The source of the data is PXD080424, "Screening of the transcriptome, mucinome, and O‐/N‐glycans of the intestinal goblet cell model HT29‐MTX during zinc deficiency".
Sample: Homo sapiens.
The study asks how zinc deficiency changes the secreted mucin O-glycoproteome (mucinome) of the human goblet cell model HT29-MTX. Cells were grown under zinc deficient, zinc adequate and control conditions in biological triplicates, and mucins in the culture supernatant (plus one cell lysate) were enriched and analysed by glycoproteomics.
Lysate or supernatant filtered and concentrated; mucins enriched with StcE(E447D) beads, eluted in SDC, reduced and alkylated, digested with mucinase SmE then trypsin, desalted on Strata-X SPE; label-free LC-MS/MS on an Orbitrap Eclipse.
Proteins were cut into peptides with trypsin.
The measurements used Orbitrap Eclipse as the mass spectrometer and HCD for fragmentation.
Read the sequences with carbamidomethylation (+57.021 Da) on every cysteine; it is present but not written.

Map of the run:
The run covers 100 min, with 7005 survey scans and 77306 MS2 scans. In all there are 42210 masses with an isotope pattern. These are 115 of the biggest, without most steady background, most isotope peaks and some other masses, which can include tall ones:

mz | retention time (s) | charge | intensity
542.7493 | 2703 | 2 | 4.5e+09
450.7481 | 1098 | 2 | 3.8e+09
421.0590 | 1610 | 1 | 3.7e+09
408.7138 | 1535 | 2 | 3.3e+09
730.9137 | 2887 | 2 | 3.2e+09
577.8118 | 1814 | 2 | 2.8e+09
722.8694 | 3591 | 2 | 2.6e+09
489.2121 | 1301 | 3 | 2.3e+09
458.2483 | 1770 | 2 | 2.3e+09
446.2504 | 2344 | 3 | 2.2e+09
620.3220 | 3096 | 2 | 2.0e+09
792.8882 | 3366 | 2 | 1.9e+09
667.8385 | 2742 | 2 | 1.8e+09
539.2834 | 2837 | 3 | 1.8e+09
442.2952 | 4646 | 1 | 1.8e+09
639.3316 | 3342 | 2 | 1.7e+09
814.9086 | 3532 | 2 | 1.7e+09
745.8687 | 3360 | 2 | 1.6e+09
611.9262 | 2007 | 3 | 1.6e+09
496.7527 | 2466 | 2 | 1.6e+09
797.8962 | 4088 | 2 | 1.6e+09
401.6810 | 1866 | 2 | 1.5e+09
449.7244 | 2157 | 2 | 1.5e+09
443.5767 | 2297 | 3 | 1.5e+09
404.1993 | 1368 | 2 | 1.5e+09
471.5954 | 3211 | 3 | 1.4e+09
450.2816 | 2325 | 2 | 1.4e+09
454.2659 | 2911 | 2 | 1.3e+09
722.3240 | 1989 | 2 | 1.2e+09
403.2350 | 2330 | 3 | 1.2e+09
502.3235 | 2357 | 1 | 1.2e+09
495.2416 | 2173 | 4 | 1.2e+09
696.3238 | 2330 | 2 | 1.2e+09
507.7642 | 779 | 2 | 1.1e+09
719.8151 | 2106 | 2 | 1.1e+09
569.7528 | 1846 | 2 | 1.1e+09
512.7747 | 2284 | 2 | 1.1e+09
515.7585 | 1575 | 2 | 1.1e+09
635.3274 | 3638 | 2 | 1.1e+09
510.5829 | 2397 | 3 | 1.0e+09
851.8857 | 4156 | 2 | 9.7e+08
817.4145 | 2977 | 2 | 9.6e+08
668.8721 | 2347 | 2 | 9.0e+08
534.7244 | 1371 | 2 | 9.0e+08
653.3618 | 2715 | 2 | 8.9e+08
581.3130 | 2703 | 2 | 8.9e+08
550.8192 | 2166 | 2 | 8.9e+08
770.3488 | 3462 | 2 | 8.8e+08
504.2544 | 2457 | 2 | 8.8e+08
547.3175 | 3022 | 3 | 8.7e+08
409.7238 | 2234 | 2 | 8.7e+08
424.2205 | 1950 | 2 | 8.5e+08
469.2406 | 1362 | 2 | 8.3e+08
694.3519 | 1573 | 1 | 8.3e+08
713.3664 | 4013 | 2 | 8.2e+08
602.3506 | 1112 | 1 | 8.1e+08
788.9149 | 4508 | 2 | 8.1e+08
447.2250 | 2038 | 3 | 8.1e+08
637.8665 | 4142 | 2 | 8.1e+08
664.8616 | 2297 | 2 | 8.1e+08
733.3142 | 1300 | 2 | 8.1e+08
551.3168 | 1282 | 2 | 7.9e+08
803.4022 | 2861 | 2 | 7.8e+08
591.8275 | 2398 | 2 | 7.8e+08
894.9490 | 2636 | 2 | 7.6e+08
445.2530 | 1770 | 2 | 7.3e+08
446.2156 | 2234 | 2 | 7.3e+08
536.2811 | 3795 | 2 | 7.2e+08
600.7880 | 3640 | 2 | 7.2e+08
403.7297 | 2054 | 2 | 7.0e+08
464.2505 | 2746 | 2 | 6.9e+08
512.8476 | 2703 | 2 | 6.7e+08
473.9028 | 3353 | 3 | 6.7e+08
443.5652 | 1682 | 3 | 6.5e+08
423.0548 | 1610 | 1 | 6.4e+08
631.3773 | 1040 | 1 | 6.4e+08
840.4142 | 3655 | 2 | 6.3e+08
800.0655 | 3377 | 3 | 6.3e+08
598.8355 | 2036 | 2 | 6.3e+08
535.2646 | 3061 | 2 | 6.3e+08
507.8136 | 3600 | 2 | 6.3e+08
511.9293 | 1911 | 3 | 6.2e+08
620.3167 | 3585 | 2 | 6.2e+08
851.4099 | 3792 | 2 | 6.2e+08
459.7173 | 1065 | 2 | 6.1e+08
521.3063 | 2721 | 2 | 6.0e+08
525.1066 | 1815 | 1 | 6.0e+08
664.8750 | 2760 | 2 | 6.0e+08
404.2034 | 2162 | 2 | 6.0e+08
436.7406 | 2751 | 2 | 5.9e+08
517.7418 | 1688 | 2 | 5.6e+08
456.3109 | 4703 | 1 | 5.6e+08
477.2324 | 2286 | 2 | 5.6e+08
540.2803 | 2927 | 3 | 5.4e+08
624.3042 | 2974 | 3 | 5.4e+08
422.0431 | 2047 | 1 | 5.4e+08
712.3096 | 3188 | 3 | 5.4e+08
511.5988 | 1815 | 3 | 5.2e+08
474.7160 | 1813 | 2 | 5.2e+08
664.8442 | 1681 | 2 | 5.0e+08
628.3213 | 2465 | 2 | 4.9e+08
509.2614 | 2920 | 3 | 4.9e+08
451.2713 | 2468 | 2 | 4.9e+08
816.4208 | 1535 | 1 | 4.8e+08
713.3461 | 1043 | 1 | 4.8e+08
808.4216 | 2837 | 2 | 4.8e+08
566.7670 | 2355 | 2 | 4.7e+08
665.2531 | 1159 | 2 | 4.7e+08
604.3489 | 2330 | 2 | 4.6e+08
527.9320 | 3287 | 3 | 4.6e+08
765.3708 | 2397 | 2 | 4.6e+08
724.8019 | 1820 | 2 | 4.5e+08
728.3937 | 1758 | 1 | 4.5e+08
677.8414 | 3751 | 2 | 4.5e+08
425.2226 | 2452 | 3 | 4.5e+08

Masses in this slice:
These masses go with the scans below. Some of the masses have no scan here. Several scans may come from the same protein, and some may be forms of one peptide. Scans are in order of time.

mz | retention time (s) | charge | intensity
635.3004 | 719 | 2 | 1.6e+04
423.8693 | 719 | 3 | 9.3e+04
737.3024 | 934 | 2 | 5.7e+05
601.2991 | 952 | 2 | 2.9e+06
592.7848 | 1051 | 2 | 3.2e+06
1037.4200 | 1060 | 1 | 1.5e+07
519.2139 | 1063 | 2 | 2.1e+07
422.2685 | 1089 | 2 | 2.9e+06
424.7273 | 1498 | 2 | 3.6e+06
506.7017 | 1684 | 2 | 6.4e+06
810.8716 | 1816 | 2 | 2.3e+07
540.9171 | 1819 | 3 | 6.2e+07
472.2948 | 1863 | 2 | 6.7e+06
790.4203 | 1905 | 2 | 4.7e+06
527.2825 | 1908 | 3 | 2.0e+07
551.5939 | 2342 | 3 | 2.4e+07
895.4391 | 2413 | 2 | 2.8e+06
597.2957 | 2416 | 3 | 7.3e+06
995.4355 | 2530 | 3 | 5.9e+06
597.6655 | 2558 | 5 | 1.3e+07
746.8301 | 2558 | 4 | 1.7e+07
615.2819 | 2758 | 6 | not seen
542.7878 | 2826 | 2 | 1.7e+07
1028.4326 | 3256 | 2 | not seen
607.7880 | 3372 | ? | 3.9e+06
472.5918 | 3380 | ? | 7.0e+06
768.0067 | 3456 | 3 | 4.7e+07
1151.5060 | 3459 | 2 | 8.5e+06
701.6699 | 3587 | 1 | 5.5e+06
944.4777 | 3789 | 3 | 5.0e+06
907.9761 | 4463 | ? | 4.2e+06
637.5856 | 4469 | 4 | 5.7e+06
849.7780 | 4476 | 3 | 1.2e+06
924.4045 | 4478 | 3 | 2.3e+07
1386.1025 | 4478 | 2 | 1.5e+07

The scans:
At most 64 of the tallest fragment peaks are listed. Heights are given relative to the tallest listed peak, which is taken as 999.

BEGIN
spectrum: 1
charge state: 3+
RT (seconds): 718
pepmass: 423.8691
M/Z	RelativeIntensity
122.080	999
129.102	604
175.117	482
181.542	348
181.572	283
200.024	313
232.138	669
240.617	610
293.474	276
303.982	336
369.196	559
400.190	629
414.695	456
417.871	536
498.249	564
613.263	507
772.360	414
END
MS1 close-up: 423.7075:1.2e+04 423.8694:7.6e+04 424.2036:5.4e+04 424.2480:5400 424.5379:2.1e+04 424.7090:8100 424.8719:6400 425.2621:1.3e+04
Fragment ions:
mz,ion
175.117,y1
232.138,y2
369.196,y3
613.263,y5
400.190,b3
240.617,y4-H2O++
Peptide: QRDEKDEHGR (prob. 99%)
From: Heterogeneous nuclear ribonucleoprotein U-like protein 2 (HNRNPUL2, Q1KMD3)

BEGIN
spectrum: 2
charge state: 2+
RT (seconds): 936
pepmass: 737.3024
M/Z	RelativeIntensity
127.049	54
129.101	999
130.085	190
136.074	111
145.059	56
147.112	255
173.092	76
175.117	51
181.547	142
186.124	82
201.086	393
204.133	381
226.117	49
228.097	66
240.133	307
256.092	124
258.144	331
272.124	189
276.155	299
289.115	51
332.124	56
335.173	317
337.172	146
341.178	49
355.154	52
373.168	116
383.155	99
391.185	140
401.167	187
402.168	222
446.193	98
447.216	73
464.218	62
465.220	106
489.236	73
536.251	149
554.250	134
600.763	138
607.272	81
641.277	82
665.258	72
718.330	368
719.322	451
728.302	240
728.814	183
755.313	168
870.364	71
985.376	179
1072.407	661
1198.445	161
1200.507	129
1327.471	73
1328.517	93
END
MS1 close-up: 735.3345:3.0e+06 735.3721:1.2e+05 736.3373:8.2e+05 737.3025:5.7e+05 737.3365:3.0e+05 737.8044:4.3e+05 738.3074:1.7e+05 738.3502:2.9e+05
Fragment ions:
mz,ion
147.112,y1
276.155,y2
391.185,y3
554.250,y4
641.277,y5
755.313,y6
870.364,y7
985.376,y8
1072.407,y9
1200.507,y10
600.763,y10++
145.059,b2
489.236,b5
1198.445,b11
1327.471,b12
129.101,y1-H2O
130.085,y1-NH3
258.144,y2-H2O
373.168,y3-H2O
127.049,b2-H2O
256.092,b3-H2O
728.302,p-H2O++
136.074,Imm-Y
Peptide: GSEKSDDNSYDEK (prob. 99%)
From: Serine--tRNA ligase, cytoplasmic (SARS1, P49591)

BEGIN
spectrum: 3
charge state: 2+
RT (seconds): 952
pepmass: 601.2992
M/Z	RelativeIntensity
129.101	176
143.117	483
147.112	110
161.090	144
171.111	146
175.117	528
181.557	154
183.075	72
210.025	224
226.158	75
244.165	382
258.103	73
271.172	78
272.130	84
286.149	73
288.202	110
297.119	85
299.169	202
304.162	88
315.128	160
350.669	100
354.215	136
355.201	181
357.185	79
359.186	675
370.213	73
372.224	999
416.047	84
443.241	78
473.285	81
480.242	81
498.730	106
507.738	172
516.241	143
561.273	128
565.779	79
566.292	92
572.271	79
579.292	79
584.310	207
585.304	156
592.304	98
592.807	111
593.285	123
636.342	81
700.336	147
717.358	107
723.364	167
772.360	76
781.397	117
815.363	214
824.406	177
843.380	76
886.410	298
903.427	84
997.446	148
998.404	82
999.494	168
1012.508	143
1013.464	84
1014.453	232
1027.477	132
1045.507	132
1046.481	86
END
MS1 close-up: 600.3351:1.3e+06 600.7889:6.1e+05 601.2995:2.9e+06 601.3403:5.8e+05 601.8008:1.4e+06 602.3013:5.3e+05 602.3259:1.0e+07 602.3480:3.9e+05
Fragment ions:
mz,ion
175.117,y1
304.162,y2
717.358,y5
359.186,y5++
903.427,y7
516.241,y8++
565.779,y9++
171.111,b2
299.169,b3
370.213,b4
1027.477,b9
286.149,y2-H2O
443.241,y3-NH3
572.271,y4-NH3
700.336,y5-NH3
350.669,y5-NH3++
815.363,y6-NH3
886.410,y7-NH3
1013.464,y8-H2O
1014.453,y8-NH3
507.738,y8-NH3++
143.117,a2
271.172,a3
592.304,p-H2O++
315.128,int. QAD
592.807,p-H2O++ iso1
Peptide: AVQADQERER (prob. 99%)
From: Leucine-rich repeat-containing protein 59 (LRRC59, Q96AG4)

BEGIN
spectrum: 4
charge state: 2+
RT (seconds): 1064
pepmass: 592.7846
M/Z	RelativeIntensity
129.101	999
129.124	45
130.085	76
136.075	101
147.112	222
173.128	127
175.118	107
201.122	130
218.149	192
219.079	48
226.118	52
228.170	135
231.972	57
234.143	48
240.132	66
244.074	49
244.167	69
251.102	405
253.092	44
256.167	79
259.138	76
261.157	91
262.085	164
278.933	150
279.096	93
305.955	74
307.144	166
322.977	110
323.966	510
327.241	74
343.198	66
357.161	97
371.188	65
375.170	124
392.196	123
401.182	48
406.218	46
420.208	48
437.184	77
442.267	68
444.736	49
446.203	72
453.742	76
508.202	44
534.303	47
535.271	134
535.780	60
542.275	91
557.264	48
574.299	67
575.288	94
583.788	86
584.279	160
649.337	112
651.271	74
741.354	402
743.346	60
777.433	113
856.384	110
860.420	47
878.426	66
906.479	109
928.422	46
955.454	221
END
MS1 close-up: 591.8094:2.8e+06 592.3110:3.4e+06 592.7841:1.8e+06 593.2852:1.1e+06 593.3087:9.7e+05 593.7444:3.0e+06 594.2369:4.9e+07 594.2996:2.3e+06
Fragment ions:
mz,ion
147.112,y1
307.144,y2
406.218,y3
534.303,y4
649.337,y5
777.433,y6
906.479,y7
453.742,y7++
535.271,y8++
279.096,b2
651.271,b5
878.426,b7
129.101,y1-H2O
130.085,y1-NH3
444.736,y7-H2O++
860.420,b7-H2O
251.102,a2
583.788,p-H2O++
584.279,p-NH3++
343.198,int. DKV
136.075,Imm-Y
Peptide: DYEKDKVCK (prob. 99%)
From: Vitamin D-binding protein (GC, Q3MHN5, Bos taurus), a common contaminant

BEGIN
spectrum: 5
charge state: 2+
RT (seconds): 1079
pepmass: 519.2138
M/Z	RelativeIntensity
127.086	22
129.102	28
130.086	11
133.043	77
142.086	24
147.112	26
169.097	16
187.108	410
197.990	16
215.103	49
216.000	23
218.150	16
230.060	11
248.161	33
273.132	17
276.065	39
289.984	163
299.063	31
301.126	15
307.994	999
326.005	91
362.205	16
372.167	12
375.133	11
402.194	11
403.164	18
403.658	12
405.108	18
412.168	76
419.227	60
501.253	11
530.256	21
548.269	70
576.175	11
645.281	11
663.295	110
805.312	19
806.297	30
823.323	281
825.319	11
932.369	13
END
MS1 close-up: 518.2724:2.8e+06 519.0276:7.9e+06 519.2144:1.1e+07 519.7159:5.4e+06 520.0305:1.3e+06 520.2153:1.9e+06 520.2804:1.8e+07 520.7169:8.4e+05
Fragment ions:
mz,ion
147.112,y1
248.161,y2
362.205,y3
419.227,y4
548.269,y5
663.295,y6
823.323,y7
412.168,y7++
215.103,b2
375.133,b3
129.102,y1-H2O
130.086,y1-NH3
402.194,y4-NH3
530.256,y5-H2O
645.281,y6-H2O
805.312,y7-H2O
806.297,y7-NH3
403.164,y7-H2O++
403.658,y7-NH3++
187.108,a2
276.065,int. CD
405.108,int. CDE
133.043,Imm-C(cam)
Peptide: DVCDEGNTK (prob. 99%)
From: Vitamin D-binding protein (GC, Q3MHN5, Bos taurus), a common contaminant

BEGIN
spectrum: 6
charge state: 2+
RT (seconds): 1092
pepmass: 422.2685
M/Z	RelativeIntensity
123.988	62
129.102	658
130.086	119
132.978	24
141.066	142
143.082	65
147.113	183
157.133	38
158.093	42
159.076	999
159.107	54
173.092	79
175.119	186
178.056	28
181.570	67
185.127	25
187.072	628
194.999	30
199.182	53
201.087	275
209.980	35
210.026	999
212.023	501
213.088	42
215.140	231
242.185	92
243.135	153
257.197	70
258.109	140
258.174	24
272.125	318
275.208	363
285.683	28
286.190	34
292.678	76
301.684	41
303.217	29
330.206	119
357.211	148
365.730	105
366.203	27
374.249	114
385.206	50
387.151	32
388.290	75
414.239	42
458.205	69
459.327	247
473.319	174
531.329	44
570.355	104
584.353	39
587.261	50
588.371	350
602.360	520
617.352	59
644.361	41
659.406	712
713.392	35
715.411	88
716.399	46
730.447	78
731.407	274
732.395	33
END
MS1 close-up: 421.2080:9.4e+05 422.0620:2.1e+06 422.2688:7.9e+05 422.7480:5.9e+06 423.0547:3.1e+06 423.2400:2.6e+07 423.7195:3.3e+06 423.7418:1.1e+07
Fragment ions:
mz,ion
147.113,y1
275.208,y2
388.290,y3
459.327,y4
588.371,y5
659.406,y6
330.206,y6++
185.127,b2
385.206,b4
129.102,y1-H2O
130.086,y1-NH3
257.197,y2-H2O
570.355,y5-H2O
285.683,y5-H2O++
157.133,a2
357.211,a4
272.125,int. AEA
Peptide: AIAEAIKK (prob. 99%)
From: Protein FAM25A (FAM25A, B3EWG3)

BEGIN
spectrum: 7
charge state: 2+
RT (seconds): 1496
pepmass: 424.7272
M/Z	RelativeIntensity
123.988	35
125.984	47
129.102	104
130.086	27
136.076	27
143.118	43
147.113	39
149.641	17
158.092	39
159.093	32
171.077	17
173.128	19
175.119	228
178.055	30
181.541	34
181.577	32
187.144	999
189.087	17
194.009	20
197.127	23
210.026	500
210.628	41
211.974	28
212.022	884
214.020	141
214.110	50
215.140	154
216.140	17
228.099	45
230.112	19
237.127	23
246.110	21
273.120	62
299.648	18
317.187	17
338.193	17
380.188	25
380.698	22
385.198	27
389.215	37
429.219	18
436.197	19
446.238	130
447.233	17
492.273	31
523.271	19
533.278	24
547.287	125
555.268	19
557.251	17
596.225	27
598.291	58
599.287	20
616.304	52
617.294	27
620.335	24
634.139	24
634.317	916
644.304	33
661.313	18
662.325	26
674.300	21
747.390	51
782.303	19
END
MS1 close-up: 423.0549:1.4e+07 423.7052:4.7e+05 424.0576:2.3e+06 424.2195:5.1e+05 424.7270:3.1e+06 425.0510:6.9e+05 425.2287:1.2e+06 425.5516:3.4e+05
Fragment ions:
mz,ion
175.119,y1
389.215,y3
446.238,y4
547.287,y5
634.317,y6
747.390,y7
215.140,b2
158.092,y1-NH3
273.120,y2-NH3
616.304,y6-H2O
617.294,y6-NH3
197.127,b2-H2O
187.144,a2
171.077,int. ST-H2O
189.087,int. ST
228.099,int. STG-H2O
246.110,int. STG
Peptide: TLSTGVDR (prob. 99%)
From: Complement C3 (C3, Q2UVX4, Bos taurus), a common contaminant

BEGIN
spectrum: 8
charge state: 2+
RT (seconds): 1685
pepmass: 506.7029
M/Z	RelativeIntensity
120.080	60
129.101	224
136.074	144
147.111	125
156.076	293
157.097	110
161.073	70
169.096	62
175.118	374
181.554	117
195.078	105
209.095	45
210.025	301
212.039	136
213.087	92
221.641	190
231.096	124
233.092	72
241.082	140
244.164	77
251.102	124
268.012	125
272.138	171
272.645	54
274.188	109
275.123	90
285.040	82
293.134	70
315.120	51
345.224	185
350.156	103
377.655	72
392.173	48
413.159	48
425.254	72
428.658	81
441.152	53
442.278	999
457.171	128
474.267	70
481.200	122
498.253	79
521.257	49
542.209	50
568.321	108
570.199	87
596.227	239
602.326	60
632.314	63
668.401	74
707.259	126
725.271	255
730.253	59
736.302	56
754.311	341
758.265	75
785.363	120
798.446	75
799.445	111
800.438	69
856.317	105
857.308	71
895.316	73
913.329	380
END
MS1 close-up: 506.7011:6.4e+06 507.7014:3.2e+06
Fragment ions:
mz,ion
156.076,y1
293.134,y2
350.156,y3
481.200,y4
596.227,y5
725.271,y6
856.317,y7
428.658,y7++
913.329,y8
457.171,y8++
157.097,b2
275.123,y2-H2O
707.259,y6-H2O
895.316,y8-H2O
129.101,a2
441.152,int. DMGH
Peptide: VGMEDMGHH (prob. 99%)
From: Tubulointerstitial nephritis antigen-like (TINAGL1, Q9GZM7)

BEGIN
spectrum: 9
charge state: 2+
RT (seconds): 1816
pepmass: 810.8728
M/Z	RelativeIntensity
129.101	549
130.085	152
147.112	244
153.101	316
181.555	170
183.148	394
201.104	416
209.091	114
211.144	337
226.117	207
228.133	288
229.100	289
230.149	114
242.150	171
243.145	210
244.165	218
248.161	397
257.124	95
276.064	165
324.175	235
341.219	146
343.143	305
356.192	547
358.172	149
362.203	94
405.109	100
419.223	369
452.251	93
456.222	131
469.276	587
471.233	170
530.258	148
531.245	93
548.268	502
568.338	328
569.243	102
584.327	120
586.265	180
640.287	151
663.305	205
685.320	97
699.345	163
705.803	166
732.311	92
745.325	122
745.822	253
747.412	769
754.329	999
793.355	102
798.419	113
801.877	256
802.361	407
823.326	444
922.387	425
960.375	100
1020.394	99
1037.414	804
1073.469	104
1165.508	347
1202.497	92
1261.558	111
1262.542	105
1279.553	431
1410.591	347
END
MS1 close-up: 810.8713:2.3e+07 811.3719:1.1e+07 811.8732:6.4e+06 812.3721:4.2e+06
Against scan 5, the neutral mass is about 583.32 Da heavier. Shared peaks include that scan's y1, y2, y3, y4, y5, y6 and y7. Shifted by that mass: that scan's b2 to 798.419 (b7 here).
Fragment ions:
mz,ion
147.112,y1
248.161,y2
362.203,y3
419.223,y4
548.268,y5
663.305,y6
823.326,y7
922.387,y8
1037.414,y9
1165.508,y10
1279.553,y11
640.287,y11++
1410.591,y12
705.803,y12++
754.329,y13++
211.144,b2
456.222,b4
584.327,b5
699.345,b6
798.419,b7
1073.469,b9
1202.497,b10
129.101,y1-H2O
130.085,y1-NH3
230.149,y2-H2O
530.258,y5-H2O
531.245,y5-NH3
1020.394,y9-NH3
1261.558,y11-H2O
1262.542,y11-NH3
745.325,y13-H2O++
745.822,y13-NH3++
324.175,b3-H2O
183.148,a2
801.877,p-H2O++
802.361,p-NH3++
201.104,int. PM-CO
229.100,int. PM
243.145,int. NK
276.064,int. CD
343.143,int. PMN
358.172,int. NKD
405.109,int. CDE
586.265,int. PMNKD
Peptide: LPMNKDVCDEGNTK (prob. 99%)
From: Vitamin D-binding protein (GC, Q3MHN5, Bos taurus), a common contaminant

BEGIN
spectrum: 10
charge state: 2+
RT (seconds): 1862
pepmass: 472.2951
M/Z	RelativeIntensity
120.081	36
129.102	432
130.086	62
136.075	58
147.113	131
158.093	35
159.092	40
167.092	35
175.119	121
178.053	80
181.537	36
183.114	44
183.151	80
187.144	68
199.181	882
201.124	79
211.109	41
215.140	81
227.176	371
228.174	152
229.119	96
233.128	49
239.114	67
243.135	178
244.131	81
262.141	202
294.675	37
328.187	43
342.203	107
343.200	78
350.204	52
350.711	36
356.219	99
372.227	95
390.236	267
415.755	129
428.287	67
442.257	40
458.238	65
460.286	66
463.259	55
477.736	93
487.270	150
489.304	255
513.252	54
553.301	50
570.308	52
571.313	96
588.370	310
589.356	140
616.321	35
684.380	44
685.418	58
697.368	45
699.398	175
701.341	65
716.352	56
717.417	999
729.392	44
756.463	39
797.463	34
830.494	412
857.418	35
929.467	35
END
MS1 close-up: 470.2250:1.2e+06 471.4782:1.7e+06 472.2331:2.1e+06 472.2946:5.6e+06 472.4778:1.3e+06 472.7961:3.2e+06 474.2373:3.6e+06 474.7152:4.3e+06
Fragment ions:
mz,ion
147.113,y1
262.141,y2
390.236,y3
489.304,y4
588.370,y5
717.417,y6
830.494,y7
415.755,y7++
227.176,b2
356.219,b3
129.102,y1-H2O
130.086,y1-NH3
244.131,y2-H2O
372.227,y3-H2O
699.398,y6-H2O
350.204,y6-H2O++
199.181,a2
201.124,int. EV-CO
211.109,int. EV-H2O
215.140,int. LE-CO
229.119,int. EV
243.135,int. LE
328.187,int. EVV
342.203,int. LEV
343.200,int. VKD
Peptide: ILEVVKDK (prob. 99%)
From: Cytochrome c oxidase subunit 5A, mitochondrial (COX5A, P20674)

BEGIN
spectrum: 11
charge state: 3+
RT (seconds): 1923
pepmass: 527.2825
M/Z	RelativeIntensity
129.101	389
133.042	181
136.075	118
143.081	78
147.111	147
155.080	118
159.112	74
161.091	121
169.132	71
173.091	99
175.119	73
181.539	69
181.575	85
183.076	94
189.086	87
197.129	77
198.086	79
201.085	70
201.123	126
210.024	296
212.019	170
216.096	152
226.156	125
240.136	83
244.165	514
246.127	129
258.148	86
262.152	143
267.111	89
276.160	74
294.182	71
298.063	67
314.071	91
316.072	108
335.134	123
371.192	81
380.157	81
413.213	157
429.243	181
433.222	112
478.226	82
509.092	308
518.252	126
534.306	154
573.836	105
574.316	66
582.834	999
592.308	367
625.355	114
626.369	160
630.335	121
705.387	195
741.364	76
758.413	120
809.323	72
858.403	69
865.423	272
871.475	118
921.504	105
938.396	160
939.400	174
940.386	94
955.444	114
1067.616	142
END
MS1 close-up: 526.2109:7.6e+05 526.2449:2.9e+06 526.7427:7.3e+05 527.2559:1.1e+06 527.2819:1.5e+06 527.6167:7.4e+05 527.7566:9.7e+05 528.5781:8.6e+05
Fragment ions:
mz,ion
147.111,y1
244.165,y2
630.335,y5
758.413,y6
871.475,y7
1067.616,y9
534.306,y9++
582.834,y10++
201.085,b2
129.101,y1-H2O
226.156,y2-H2O
741.364,y6-NH3
371.192,y6-NH3++
573.836,y10-H2O++
574.316,y10-NH3++
183.076,b2-H2O
173.091,a2
294.182,int. PPV
Peptide: EATNPPVIQEEKPK (prob. 99%)
From: Protein disulfide-isomerase A3 (PDIA3, P30101)

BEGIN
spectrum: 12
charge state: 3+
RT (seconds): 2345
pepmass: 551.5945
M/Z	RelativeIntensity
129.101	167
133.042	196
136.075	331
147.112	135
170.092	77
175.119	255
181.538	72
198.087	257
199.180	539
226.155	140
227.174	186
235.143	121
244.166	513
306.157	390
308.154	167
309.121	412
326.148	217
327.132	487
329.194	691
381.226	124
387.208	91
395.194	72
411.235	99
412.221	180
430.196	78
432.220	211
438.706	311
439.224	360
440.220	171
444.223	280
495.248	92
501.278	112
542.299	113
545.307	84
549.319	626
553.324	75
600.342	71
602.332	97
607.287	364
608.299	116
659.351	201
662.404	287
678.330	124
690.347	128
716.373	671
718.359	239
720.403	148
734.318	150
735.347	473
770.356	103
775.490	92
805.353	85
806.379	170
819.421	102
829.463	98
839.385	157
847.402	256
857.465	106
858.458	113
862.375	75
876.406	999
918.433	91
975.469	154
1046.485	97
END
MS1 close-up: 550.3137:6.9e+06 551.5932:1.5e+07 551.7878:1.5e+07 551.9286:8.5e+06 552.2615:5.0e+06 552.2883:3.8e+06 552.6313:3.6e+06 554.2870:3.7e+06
Fragment ions:
mz,ion
175.119,y1
329.194,y3
444.223,y4
607.287,y5
678.330,y6
735.347,y7
806.379,y8
770.356,y14++
718.359,b6
847.402,b7
918.433,b8
975.469,b9
1046.485,b10
136.075,Imm-Y
Peptide: IFRDGEEAGAYDGPR (prob. 99%)
From: Protein disulfide-isomerase A3 (PDIA3, P30101)
Likely co-fragmented peptide: LLCGGGIAADR (2+, m/z 551.79): b3 387.208, y4 432.220, y5 545.307, y6 602.332, y7 659.351, y8 716.373, y9 876.406

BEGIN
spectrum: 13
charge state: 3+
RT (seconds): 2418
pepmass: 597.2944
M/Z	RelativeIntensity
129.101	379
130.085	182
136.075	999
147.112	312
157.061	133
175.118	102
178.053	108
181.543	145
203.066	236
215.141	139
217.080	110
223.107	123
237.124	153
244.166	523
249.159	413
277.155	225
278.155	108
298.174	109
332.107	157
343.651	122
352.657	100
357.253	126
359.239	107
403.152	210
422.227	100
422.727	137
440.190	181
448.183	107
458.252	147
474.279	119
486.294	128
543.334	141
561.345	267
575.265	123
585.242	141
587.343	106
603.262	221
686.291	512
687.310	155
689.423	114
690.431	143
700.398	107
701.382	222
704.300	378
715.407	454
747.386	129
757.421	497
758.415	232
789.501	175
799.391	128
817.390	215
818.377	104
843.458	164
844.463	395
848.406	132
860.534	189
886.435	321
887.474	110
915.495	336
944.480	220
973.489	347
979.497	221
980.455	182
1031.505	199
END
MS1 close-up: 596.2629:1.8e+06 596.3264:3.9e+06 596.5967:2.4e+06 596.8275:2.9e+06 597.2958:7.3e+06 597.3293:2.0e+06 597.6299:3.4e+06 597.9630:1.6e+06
Fragment ions:
mz,ion
147.112,y1
244.166,y2
357.253,y3
700.398,y6
757.421,y7
973.489,y9
440.190,b4
603.262,b5
704.300,b6
352.657,b6++
817.390,b7
129.101,y1-H2O
130.085,y1-NH3
585.242,b5-H2O
686.291,b6-H2O
343.651,b6-H2O++
136.075,Imm-Y
Peptide: HSQSYTLSEGSQQLPK (prob. 98%)
From: Isoform B of Annexin A13 (ANXA13, P27216-2)

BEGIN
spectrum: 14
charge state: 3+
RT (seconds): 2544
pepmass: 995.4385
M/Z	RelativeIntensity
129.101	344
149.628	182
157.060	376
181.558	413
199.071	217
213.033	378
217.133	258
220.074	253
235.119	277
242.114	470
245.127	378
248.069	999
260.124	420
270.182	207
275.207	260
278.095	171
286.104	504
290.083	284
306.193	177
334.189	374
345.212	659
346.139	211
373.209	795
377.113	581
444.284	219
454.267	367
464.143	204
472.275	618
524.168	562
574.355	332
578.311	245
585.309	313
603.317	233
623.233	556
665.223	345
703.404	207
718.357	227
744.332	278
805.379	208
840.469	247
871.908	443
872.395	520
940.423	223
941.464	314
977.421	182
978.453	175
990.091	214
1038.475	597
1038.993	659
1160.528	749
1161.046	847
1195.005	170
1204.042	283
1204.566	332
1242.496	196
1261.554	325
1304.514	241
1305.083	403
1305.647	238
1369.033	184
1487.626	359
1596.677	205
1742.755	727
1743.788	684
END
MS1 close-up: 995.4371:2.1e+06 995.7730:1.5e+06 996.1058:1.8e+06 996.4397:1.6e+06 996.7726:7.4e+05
Fragment ions:
mz,ion
275.207,y2
574.355,y5
703.404,y6
840.469,y7
1261.554,y10
744.332,y12++
1742.755,y15
871.908,y15++
940.423,y16++
1038.475,y18++
1160.528,y20++
1204.042,y21++
248.069,b2
377.113,b3
464.143,b4
665.223,b6
129.101,y1-H2O
220.074,a2
334.189,int. PVH
578.311,int. PFPVH
Peptide: SCESNSPFPVHPGTPECCTHEGLEKK (prob. 99%)
From: Vitamin D-binding protein (GC, Q3MHN5, Bos taurus), a common contaminant

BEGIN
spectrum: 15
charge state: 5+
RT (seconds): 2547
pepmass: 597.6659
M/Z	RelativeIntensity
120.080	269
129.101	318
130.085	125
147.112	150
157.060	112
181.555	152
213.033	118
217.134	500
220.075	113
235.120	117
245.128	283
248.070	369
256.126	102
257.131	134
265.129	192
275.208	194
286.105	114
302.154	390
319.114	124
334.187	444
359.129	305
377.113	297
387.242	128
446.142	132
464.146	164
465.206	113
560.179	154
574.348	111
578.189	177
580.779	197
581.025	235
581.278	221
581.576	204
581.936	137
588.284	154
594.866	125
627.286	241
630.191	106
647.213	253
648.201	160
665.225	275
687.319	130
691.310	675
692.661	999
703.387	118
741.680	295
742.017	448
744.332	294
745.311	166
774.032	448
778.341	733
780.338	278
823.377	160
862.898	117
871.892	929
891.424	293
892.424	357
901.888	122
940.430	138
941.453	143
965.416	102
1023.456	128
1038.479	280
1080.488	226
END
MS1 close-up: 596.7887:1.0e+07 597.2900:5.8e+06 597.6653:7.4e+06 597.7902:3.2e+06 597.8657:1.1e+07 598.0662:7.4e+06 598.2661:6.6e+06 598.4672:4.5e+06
The same neutral mass as scan 14, in a different charge state and at about the same time. Recurring here: scan 14's b4, b6, y2, y5, y12++, y15++, y16++ and y18++.
Fragment ions:
mz,ion
147.112,y1
275.208,y2
574.348,y5
703.387,y6
744.332,y12++
823.377,y14++
871.892,y15++
940.430,y16++
627.286,y16+++
1038.479,y18++
692.661,y18+++
741.680,y19+++
774.032,y20+++
248.070,b2
377.113,b3
464.146,b4
578.189,b5
665.225,b6
129.101,y1-H2O
130.085,y1-NH3
862.898,y15-H2O++
446.142,b4-H2O
560.179,b5-H2O
647.213,b6-H2O
648.201,b6-NH3
220.075,a2
217.134,int. PF-CO
235.120,int. HP
245.128,int. PF
334.187,int. PVH
120.080,Imm-F
742.017,y19+++ iso1
Peptide: SCESNSPFPVHPGTPECCTHEGLEKK (prob. 99%)
From: Vitamin D-binding protein (GC, Q3MHN5, Bos taurus), a common contaminant

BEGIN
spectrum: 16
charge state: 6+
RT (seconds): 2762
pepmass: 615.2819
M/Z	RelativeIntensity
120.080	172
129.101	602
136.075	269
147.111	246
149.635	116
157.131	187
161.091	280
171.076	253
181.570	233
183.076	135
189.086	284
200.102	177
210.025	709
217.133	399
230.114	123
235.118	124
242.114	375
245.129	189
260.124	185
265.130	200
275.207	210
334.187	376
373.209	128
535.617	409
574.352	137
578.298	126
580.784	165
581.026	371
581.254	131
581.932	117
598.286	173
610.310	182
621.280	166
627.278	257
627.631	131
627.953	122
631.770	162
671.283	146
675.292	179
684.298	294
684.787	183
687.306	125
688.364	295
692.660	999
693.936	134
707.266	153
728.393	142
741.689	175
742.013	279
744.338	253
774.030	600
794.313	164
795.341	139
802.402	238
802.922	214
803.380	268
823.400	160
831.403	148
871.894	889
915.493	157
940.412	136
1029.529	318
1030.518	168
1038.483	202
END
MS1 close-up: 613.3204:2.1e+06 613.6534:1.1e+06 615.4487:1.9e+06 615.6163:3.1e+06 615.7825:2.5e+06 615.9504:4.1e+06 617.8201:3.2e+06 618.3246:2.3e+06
Against scan 14, this peptide measures about 702.35 Da heavier. The peaks in common include that scan's y2, y5, y12++, y15++, y16++ and y18++.
Fragment ions:
mz,ion
147.111,y1
275.207,y2
574.352,y5
744.338,y12++
871.894,y15++
940.412,y16++
627.278,y16+++
1038.483,y18++
692.660,y18+++
741.689,y19+++
774.030,y20+++
189.086,b2
260.124,b3
373.209,b4
684.298,b13++
129.101,y1-H2O
687.306,y11-NH3++
171.076,b2-H2O
242.114,b3-H2O
631.770,b12-H2O++
675.292,b13-H2O++
161.091,a2
217.133,int. PF-CO
235.118,int. HP
245.129,int. PF
334.187,int. PVH
120.080,Imm-F
Peptide: TSALSDKSCESNSPFPVHPGTPECCTHEGLEKK (prob. 90%)
From: Vitamin D-binding protein (GC, Q3MHN5, Bos taurus), a common contaminant

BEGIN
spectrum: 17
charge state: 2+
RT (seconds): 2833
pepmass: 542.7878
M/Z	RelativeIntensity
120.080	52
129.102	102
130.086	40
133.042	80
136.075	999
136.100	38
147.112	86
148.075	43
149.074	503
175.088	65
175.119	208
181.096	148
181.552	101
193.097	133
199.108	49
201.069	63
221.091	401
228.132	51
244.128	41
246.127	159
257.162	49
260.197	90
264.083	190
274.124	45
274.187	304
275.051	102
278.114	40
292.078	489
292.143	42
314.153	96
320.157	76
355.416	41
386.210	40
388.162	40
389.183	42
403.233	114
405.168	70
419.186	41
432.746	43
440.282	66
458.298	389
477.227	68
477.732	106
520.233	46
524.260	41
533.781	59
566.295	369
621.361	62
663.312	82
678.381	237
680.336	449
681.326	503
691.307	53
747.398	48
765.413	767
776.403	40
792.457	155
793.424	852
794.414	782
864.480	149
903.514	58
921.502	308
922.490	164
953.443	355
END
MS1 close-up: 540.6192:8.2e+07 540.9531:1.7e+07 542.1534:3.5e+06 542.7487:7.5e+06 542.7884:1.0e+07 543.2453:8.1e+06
Fragment ions:
mz,ion
147.112,y1
260.197,y2
458.298,y4
621.361,y5
678.381,y6
765.413,y7
864.480,y8
432.746,y8++
921.502,y9
221.091,b2
320.157,b3
129.102,y1-H2O
130.086,y1-NH3
440.282,y4-H2O
747.398,y7-H2O
389.183,b4-H2O
193.097,a2
533.781,p-H2O++
244.128,int. GVS
136.075,Imm-Y
Peptide: YGVSGYPTLK (prob. 99%)
From: Protein disulfide-isomerase A3 (PDIA3, P30101)
Likely co-fragmented peptide: MCLNYEVR (2+, m/z 542.75): y1 175.119, y2 274.187, b2 292.078, y3 403.233, y4 566.295, y5 680.336, y6 793.424, y7 953.443

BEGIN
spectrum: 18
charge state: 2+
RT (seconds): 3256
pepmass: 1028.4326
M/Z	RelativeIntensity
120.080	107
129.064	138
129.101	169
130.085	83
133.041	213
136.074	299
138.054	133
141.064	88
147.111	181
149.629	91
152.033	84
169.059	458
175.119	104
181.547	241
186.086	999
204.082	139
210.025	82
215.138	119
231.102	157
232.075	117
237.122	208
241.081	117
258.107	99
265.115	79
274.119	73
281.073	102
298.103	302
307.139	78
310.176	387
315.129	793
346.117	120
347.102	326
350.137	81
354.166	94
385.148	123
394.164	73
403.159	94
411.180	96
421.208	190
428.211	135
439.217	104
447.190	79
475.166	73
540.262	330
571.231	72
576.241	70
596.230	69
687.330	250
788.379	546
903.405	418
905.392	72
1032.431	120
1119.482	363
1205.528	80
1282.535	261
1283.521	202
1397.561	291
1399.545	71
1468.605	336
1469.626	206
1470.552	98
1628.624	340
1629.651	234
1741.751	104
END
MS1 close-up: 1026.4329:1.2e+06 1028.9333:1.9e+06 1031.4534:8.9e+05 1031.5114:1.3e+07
Fragment ions:
mz,ion
147.111,y1
310.176,y2
439.217,y3
540.262,y4
687.330,y5
788.379,y6
903.405,y7
1032.431,y8
1119.482,y9
1282.535,y10
1397.561,y11
1468.605,y12
1628.624,y13
186.086,b2
315.129,b3
428.211,b4
129.101,y1-H2O
130.085,y1-NH3
421.208,y3-H2O
169.059,b2-NH3
298.103,b3-NH3
411.180,b4-NH3
232.075,int. CA
258.107,int. QE
274.119,int. LC
347.102,int. CAD
403.159,int. ELC
120.080,Imm-F
133.041,Imm-C(cam)
136.074,Imm-Y
Peptide: GQELCADYSEN[Deamidated]TFTEYK (prob. 99%)
From: Vitamin D-binding protein (GC, Q3MHN5, Bos taurus), a common contaminant

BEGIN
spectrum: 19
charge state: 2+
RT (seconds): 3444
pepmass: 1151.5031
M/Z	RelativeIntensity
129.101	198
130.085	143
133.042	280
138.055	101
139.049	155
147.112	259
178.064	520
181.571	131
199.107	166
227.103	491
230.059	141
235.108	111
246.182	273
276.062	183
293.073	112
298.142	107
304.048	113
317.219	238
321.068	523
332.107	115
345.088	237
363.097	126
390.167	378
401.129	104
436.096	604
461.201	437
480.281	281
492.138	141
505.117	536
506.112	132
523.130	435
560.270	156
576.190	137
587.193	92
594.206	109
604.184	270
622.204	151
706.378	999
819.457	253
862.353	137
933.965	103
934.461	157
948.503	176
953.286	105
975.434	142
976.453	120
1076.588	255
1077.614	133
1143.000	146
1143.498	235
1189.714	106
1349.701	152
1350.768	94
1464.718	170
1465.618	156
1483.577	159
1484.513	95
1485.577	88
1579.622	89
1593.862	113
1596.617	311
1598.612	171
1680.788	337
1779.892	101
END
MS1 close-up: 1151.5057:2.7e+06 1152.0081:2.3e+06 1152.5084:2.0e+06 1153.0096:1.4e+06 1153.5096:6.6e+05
Fragment ions:
mz,ion
147.112,y1
246.182,y2
317.219,y3
480.281,y4
706.378,y6
819.457,y7
948.503,y8
1076.588,y9
1349.701,y11
1464.718,y12
1680.788,y14
1779.892,y15
933.965,y16++
321.068,b2
436.096,b3
523.130,b4
622.204,b5
953.286,b8
1483.577,b12
1596.617,b13
129.101,y1-H2O
130.085,y1-NH3
505.117,b4-H2O
604.184,b5-H2O
1579.622,b13-NH3
133.042,a1
293.073,a2
1143.000,p-NH3++
199.107,int. PE-CO
227.103,int. PE
235.108,int. YA
332.107,int. SED
345.088,int. CDS-H2O
363.097,int. CDS
390.167,int. PEY
461.201,int. PEYA
492.138,int. SEDC
560.270,int. PEYAV
934.461,y16++ iso1
1143.498,p-NH3++ iso1
Peptide: CCDSVSEDCIKELPEYAVK (prob. 99%)
From: Vitamin D-binding protein (GC, Q3MHN5, Bos taurus), a common contaminant

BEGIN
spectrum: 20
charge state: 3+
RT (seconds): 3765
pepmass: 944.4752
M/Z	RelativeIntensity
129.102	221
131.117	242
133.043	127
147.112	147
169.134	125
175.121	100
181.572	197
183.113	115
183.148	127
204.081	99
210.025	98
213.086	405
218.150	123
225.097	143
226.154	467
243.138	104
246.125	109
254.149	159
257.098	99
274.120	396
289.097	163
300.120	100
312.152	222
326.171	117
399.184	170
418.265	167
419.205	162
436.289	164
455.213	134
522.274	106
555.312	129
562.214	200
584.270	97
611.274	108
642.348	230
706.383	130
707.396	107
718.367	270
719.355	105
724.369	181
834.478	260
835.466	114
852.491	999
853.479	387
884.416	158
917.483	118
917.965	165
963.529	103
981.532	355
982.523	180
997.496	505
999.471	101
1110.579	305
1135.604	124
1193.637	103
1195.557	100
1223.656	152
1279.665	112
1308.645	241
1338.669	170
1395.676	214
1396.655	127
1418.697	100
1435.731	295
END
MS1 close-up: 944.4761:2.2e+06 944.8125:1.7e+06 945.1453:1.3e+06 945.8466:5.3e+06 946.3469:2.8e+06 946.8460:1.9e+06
Fragment ions: no assignments
Peptide: unknown

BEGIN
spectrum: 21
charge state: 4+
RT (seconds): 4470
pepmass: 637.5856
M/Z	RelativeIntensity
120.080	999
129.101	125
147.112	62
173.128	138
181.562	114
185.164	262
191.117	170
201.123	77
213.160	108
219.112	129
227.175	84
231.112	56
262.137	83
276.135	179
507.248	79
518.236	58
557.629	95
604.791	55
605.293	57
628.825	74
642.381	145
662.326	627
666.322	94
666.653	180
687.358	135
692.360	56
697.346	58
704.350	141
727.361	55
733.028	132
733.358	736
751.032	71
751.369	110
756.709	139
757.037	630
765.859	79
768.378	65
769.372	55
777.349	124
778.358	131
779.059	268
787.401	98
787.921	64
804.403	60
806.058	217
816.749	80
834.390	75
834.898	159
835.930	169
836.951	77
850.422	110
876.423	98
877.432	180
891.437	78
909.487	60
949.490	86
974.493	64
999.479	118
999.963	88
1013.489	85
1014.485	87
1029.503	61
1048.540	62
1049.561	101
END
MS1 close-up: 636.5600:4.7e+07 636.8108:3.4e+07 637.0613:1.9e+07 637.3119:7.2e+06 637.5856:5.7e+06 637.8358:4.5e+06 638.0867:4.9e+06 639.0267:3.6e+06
Fragment ions:
mz,ion
147.112,y1
262.137,y2
642.381,y6
628.825,y11++
787.401,y14++
835.930,y15++
557.629,y15+++
909.487,y16++
692.360,y18+++
779.059,y20+++
816.749,y21+++
213.160,b2
877.432,b7
974.493,b8
129.101,y1-H2O
1013.489,b9-H2O
1014.485,b9-NH3
507.248,b9-H2O++
185.164,a2
120.080,Imm-F
Peptide: VLMEKEFPGFLENQKDPLAVDK (prob. 90%)
From: Protein S100-A10 (S100A10, P60903)

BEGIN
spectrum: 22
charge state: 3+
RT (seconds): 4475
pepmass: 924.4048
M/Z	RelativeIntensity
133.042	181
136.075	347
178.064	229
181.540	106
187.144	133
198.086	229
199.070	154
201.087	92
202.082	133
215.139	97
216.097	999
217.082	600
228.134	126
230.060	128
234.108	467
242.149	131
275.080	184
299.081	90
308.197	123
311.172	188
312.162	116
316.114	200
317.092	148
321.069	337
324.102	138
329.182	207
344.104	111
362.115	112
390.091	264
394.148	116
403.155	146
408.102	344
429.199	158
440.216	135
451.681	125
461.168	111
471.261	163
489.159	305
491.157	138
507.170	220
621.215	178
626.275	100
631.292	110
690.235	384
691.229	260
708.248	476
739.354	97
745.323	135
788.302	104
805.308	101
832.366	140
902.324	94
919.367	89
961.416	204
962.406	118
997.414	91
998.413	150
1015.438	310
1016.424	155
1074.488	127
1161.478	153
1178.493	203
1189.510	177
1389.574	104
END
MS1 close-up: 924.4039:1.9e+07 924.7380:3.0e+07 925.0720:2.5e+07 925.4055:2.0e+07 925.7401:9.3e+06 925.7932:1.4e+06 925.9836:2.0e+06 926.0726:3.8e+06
Fragment ions:
mz,ion
234.108,y2
321.069,b2
408.102,b3
507.170,b4
621.215,b5
708.248,b6
805.308,b7
1015.438,b9
1178.493,b10
216.097,y2-H2O
217.082,y2-NH3
329.182,y3-H2O
390.091,b3-H2O
489.159,b4-H2O
690.235,b6-H2O
691.229,b6-NH3
997.414,b9-H2O
998.413,b9-NH3
1161.478,b10-NH3
133.042,a1
187.144,int. TL-CO
201.087,int. AE
202.082,int. NS
215.139,int. TL
228.134,int. IN
242.149,int. LQ
275.080,int. CN
308.197,int. PPL
316.114,int. DAE
324.102,int. YC
344.104,int. CNS-H2O
362.115,int. CNS
429.199,int. EIDA
471.261,int. PPLY
491.157,int. CNSE
631.292,int. PPLYC
136.075,Imm-Y
Peptide: CCSVNSPPLYCNSEIDAEINTLQS (prob. 90%)
From: Vitamin D-binding protein (GC, Q3MHN5, Bos taurus), a common contaminant

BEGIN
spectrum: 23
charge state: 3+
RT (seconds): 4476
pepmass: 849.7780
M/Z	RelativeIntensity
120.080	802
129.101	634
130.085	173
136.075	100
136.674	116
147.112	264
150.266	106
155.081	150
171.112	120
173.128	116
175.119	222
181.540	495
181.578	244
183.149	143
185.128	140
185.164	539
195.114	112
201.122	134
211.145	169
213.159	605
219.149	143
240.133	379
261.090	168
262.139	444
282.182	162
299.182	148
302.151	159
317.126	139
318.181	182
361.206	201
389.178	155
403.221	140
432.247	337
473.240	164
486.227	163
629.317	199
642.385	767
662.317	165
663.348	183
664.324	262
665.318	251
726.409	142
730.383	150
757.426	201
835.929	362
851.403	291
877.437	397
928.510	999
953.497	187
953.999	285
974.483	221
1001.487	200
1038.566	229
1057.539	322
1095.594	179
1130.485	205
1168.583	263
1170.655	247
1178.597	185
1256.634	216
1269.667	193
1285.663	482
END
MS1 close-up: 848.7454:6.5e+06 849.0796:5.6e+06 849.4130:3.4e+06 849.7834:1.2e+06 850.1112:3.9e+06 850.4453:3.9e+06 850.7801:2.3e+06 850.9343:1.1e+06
The same neutral mass as scan 21, at another charge and at about the same time. Shared peaks include scan 21's b2, b7, b8, y1, y2, y6 and y15++.
Fragment ions:
mz,ion
147.112,y1
262.139,y2
361.206,y3
432.247,y4
642.385,y6
1256.634,y11
835.929,y15++
213.159,b2
473.240,b4
730.383,b6
877.437,b7
974.483,b8
1178.597,b10
129.101,y1-H2O
130.085,y1-NH3
185.164,a2
282.182,int. PLA
302.151,int. FPG
318.181,int. GFL
486.227,int. NQKD
120.080,Imm-F
Peptide: VLMEKEFPGFLENQKDPLAVDK (prob. 99%)
From: Protein S100-A10 (S100A10, P60903)

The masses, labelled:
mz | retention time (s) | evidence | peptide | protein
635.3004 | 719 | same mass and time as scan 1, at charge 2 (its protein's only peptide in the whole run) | QRDEKDEHGR | HNRNPUL2 (rests on one peptide)
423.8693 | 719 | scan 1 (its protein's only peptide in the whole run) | QRDEKDEHGR | HNRNPUL2 (rests on one peptide)
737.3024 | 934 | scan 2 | GSEKSDDNSYDEK | SARS1
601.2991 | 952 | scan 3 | AVQADQERER | LRRC59
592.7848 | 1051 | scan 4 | DYEKDKVCK | GC of Bos taurus, a contaminant
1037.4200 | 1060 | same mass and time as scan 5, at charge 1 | DVCDEGNTK | GC of Bos taurus, a contaminant
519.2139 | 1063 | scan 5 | DVCDEGNTK | GC of Bos taurus, a contaminant
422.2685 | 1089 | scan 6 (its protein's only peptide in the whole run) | AIAEAIKK | FAM25A (rests on one peptide)
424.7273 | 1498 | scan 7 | TLSTGVDR | C3 of Bos taurus, a contaminant
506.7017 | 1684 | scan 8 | VGMEDMGHH | TINAGL1
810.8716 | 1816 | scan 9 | LPMNKDVCDEGNTK | GC of Bos taurus, a contaminant
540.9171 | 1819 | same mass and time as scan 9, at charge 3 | LPMNKDVCDEGNTK | GC of Bos taurus, a contaminant
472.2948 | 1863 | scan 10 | ILEVVKDK | COX5A
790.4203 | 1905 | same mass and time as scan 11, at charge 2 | EATNPPVIQEEKPK | PDIA3
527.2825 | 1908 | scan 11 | EATNPPVIQEEKPK | PDIA3
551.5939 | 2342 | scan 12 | IFRDGEEAGAYDGPR | PDIA3
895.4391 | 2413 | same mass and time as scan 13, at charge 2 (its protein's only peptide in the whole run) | HSQSYTLSEGSQQLPK | ANXA13 (rests on one peptide)
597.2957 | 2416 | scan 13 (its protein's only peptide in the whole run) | HSQSYTLSEGSQQLPK | ANXA13 (rests on one peptide)
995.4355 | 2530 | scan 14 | SCESNSPFPVHPGTPECCTHEGLEKK | GC of Bos taurus, a contaminant
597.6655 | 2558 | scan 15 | SCESNSPFPVHPGTPECCTHEGLEKK | GC of Bos taurus, a contaminant
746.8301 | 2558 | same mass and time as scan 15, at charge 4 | SCESNSPFPVHPGTPECCTHEGLEKK | GC of Bos taurus, a contaminant
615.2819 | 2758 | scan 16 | TSALSDKSCESNSPFPVHPGTPECCTHEGLEKK | GC of Bos taurus, a contaminant
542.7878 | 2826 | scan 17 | YGVSGYPTLK | PDIA3
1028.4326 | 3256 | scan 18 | GQELCADYSEN[Deamidated]TFTEYK | GC of Bos taurus, a contaminant
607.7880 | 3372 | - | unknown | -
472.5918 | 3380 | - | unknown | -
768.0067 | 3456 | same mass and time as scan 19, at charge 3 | CCDSVSEDCIKELPEYAVK | GC of Bos taurus, a contaminant
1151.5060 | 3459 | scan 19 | CCDSVSEDCIKELPEYAVK | GC of Bos taurus, a contaminant
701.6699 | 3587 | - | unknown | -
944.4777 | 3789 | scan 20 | unknown | -
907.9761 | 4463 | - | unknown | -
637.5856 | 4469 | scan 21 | VLMEKEFPGFLENQKDPLAVDK | S100A10
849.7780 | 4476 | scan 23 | VLMEKEFPGFLENQKDPLAVDK | S100A10
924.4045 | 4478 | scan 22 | CCSVNSPPLYCNSEIDAEINTLQS | GC of Bos taurus, a contaminant
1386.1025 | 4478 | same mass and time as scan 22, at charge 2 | CCSVNSPPLYCNSEIDAEINTLQS | GC of Bos taurus, a contaminant

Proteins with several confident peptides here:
- Scans 4, 5, 9, 14, 15, 16, 18, 19 and 22: 8 peptides of Vitamin D-binding protein (GC, Q3MHN5, Bos taurus), a common contaminant. These scans cover residues 22-30, 88-120, 265-283, 327-340, 402-418 and 451-474 of its 474 residues.
- Scans 11, 12 and 17: 3 peptides of Protein disulfide-isomerase A3 (PDIA3, P30101). These scans cover residues 95-119 and 483-496 of its 505 residues.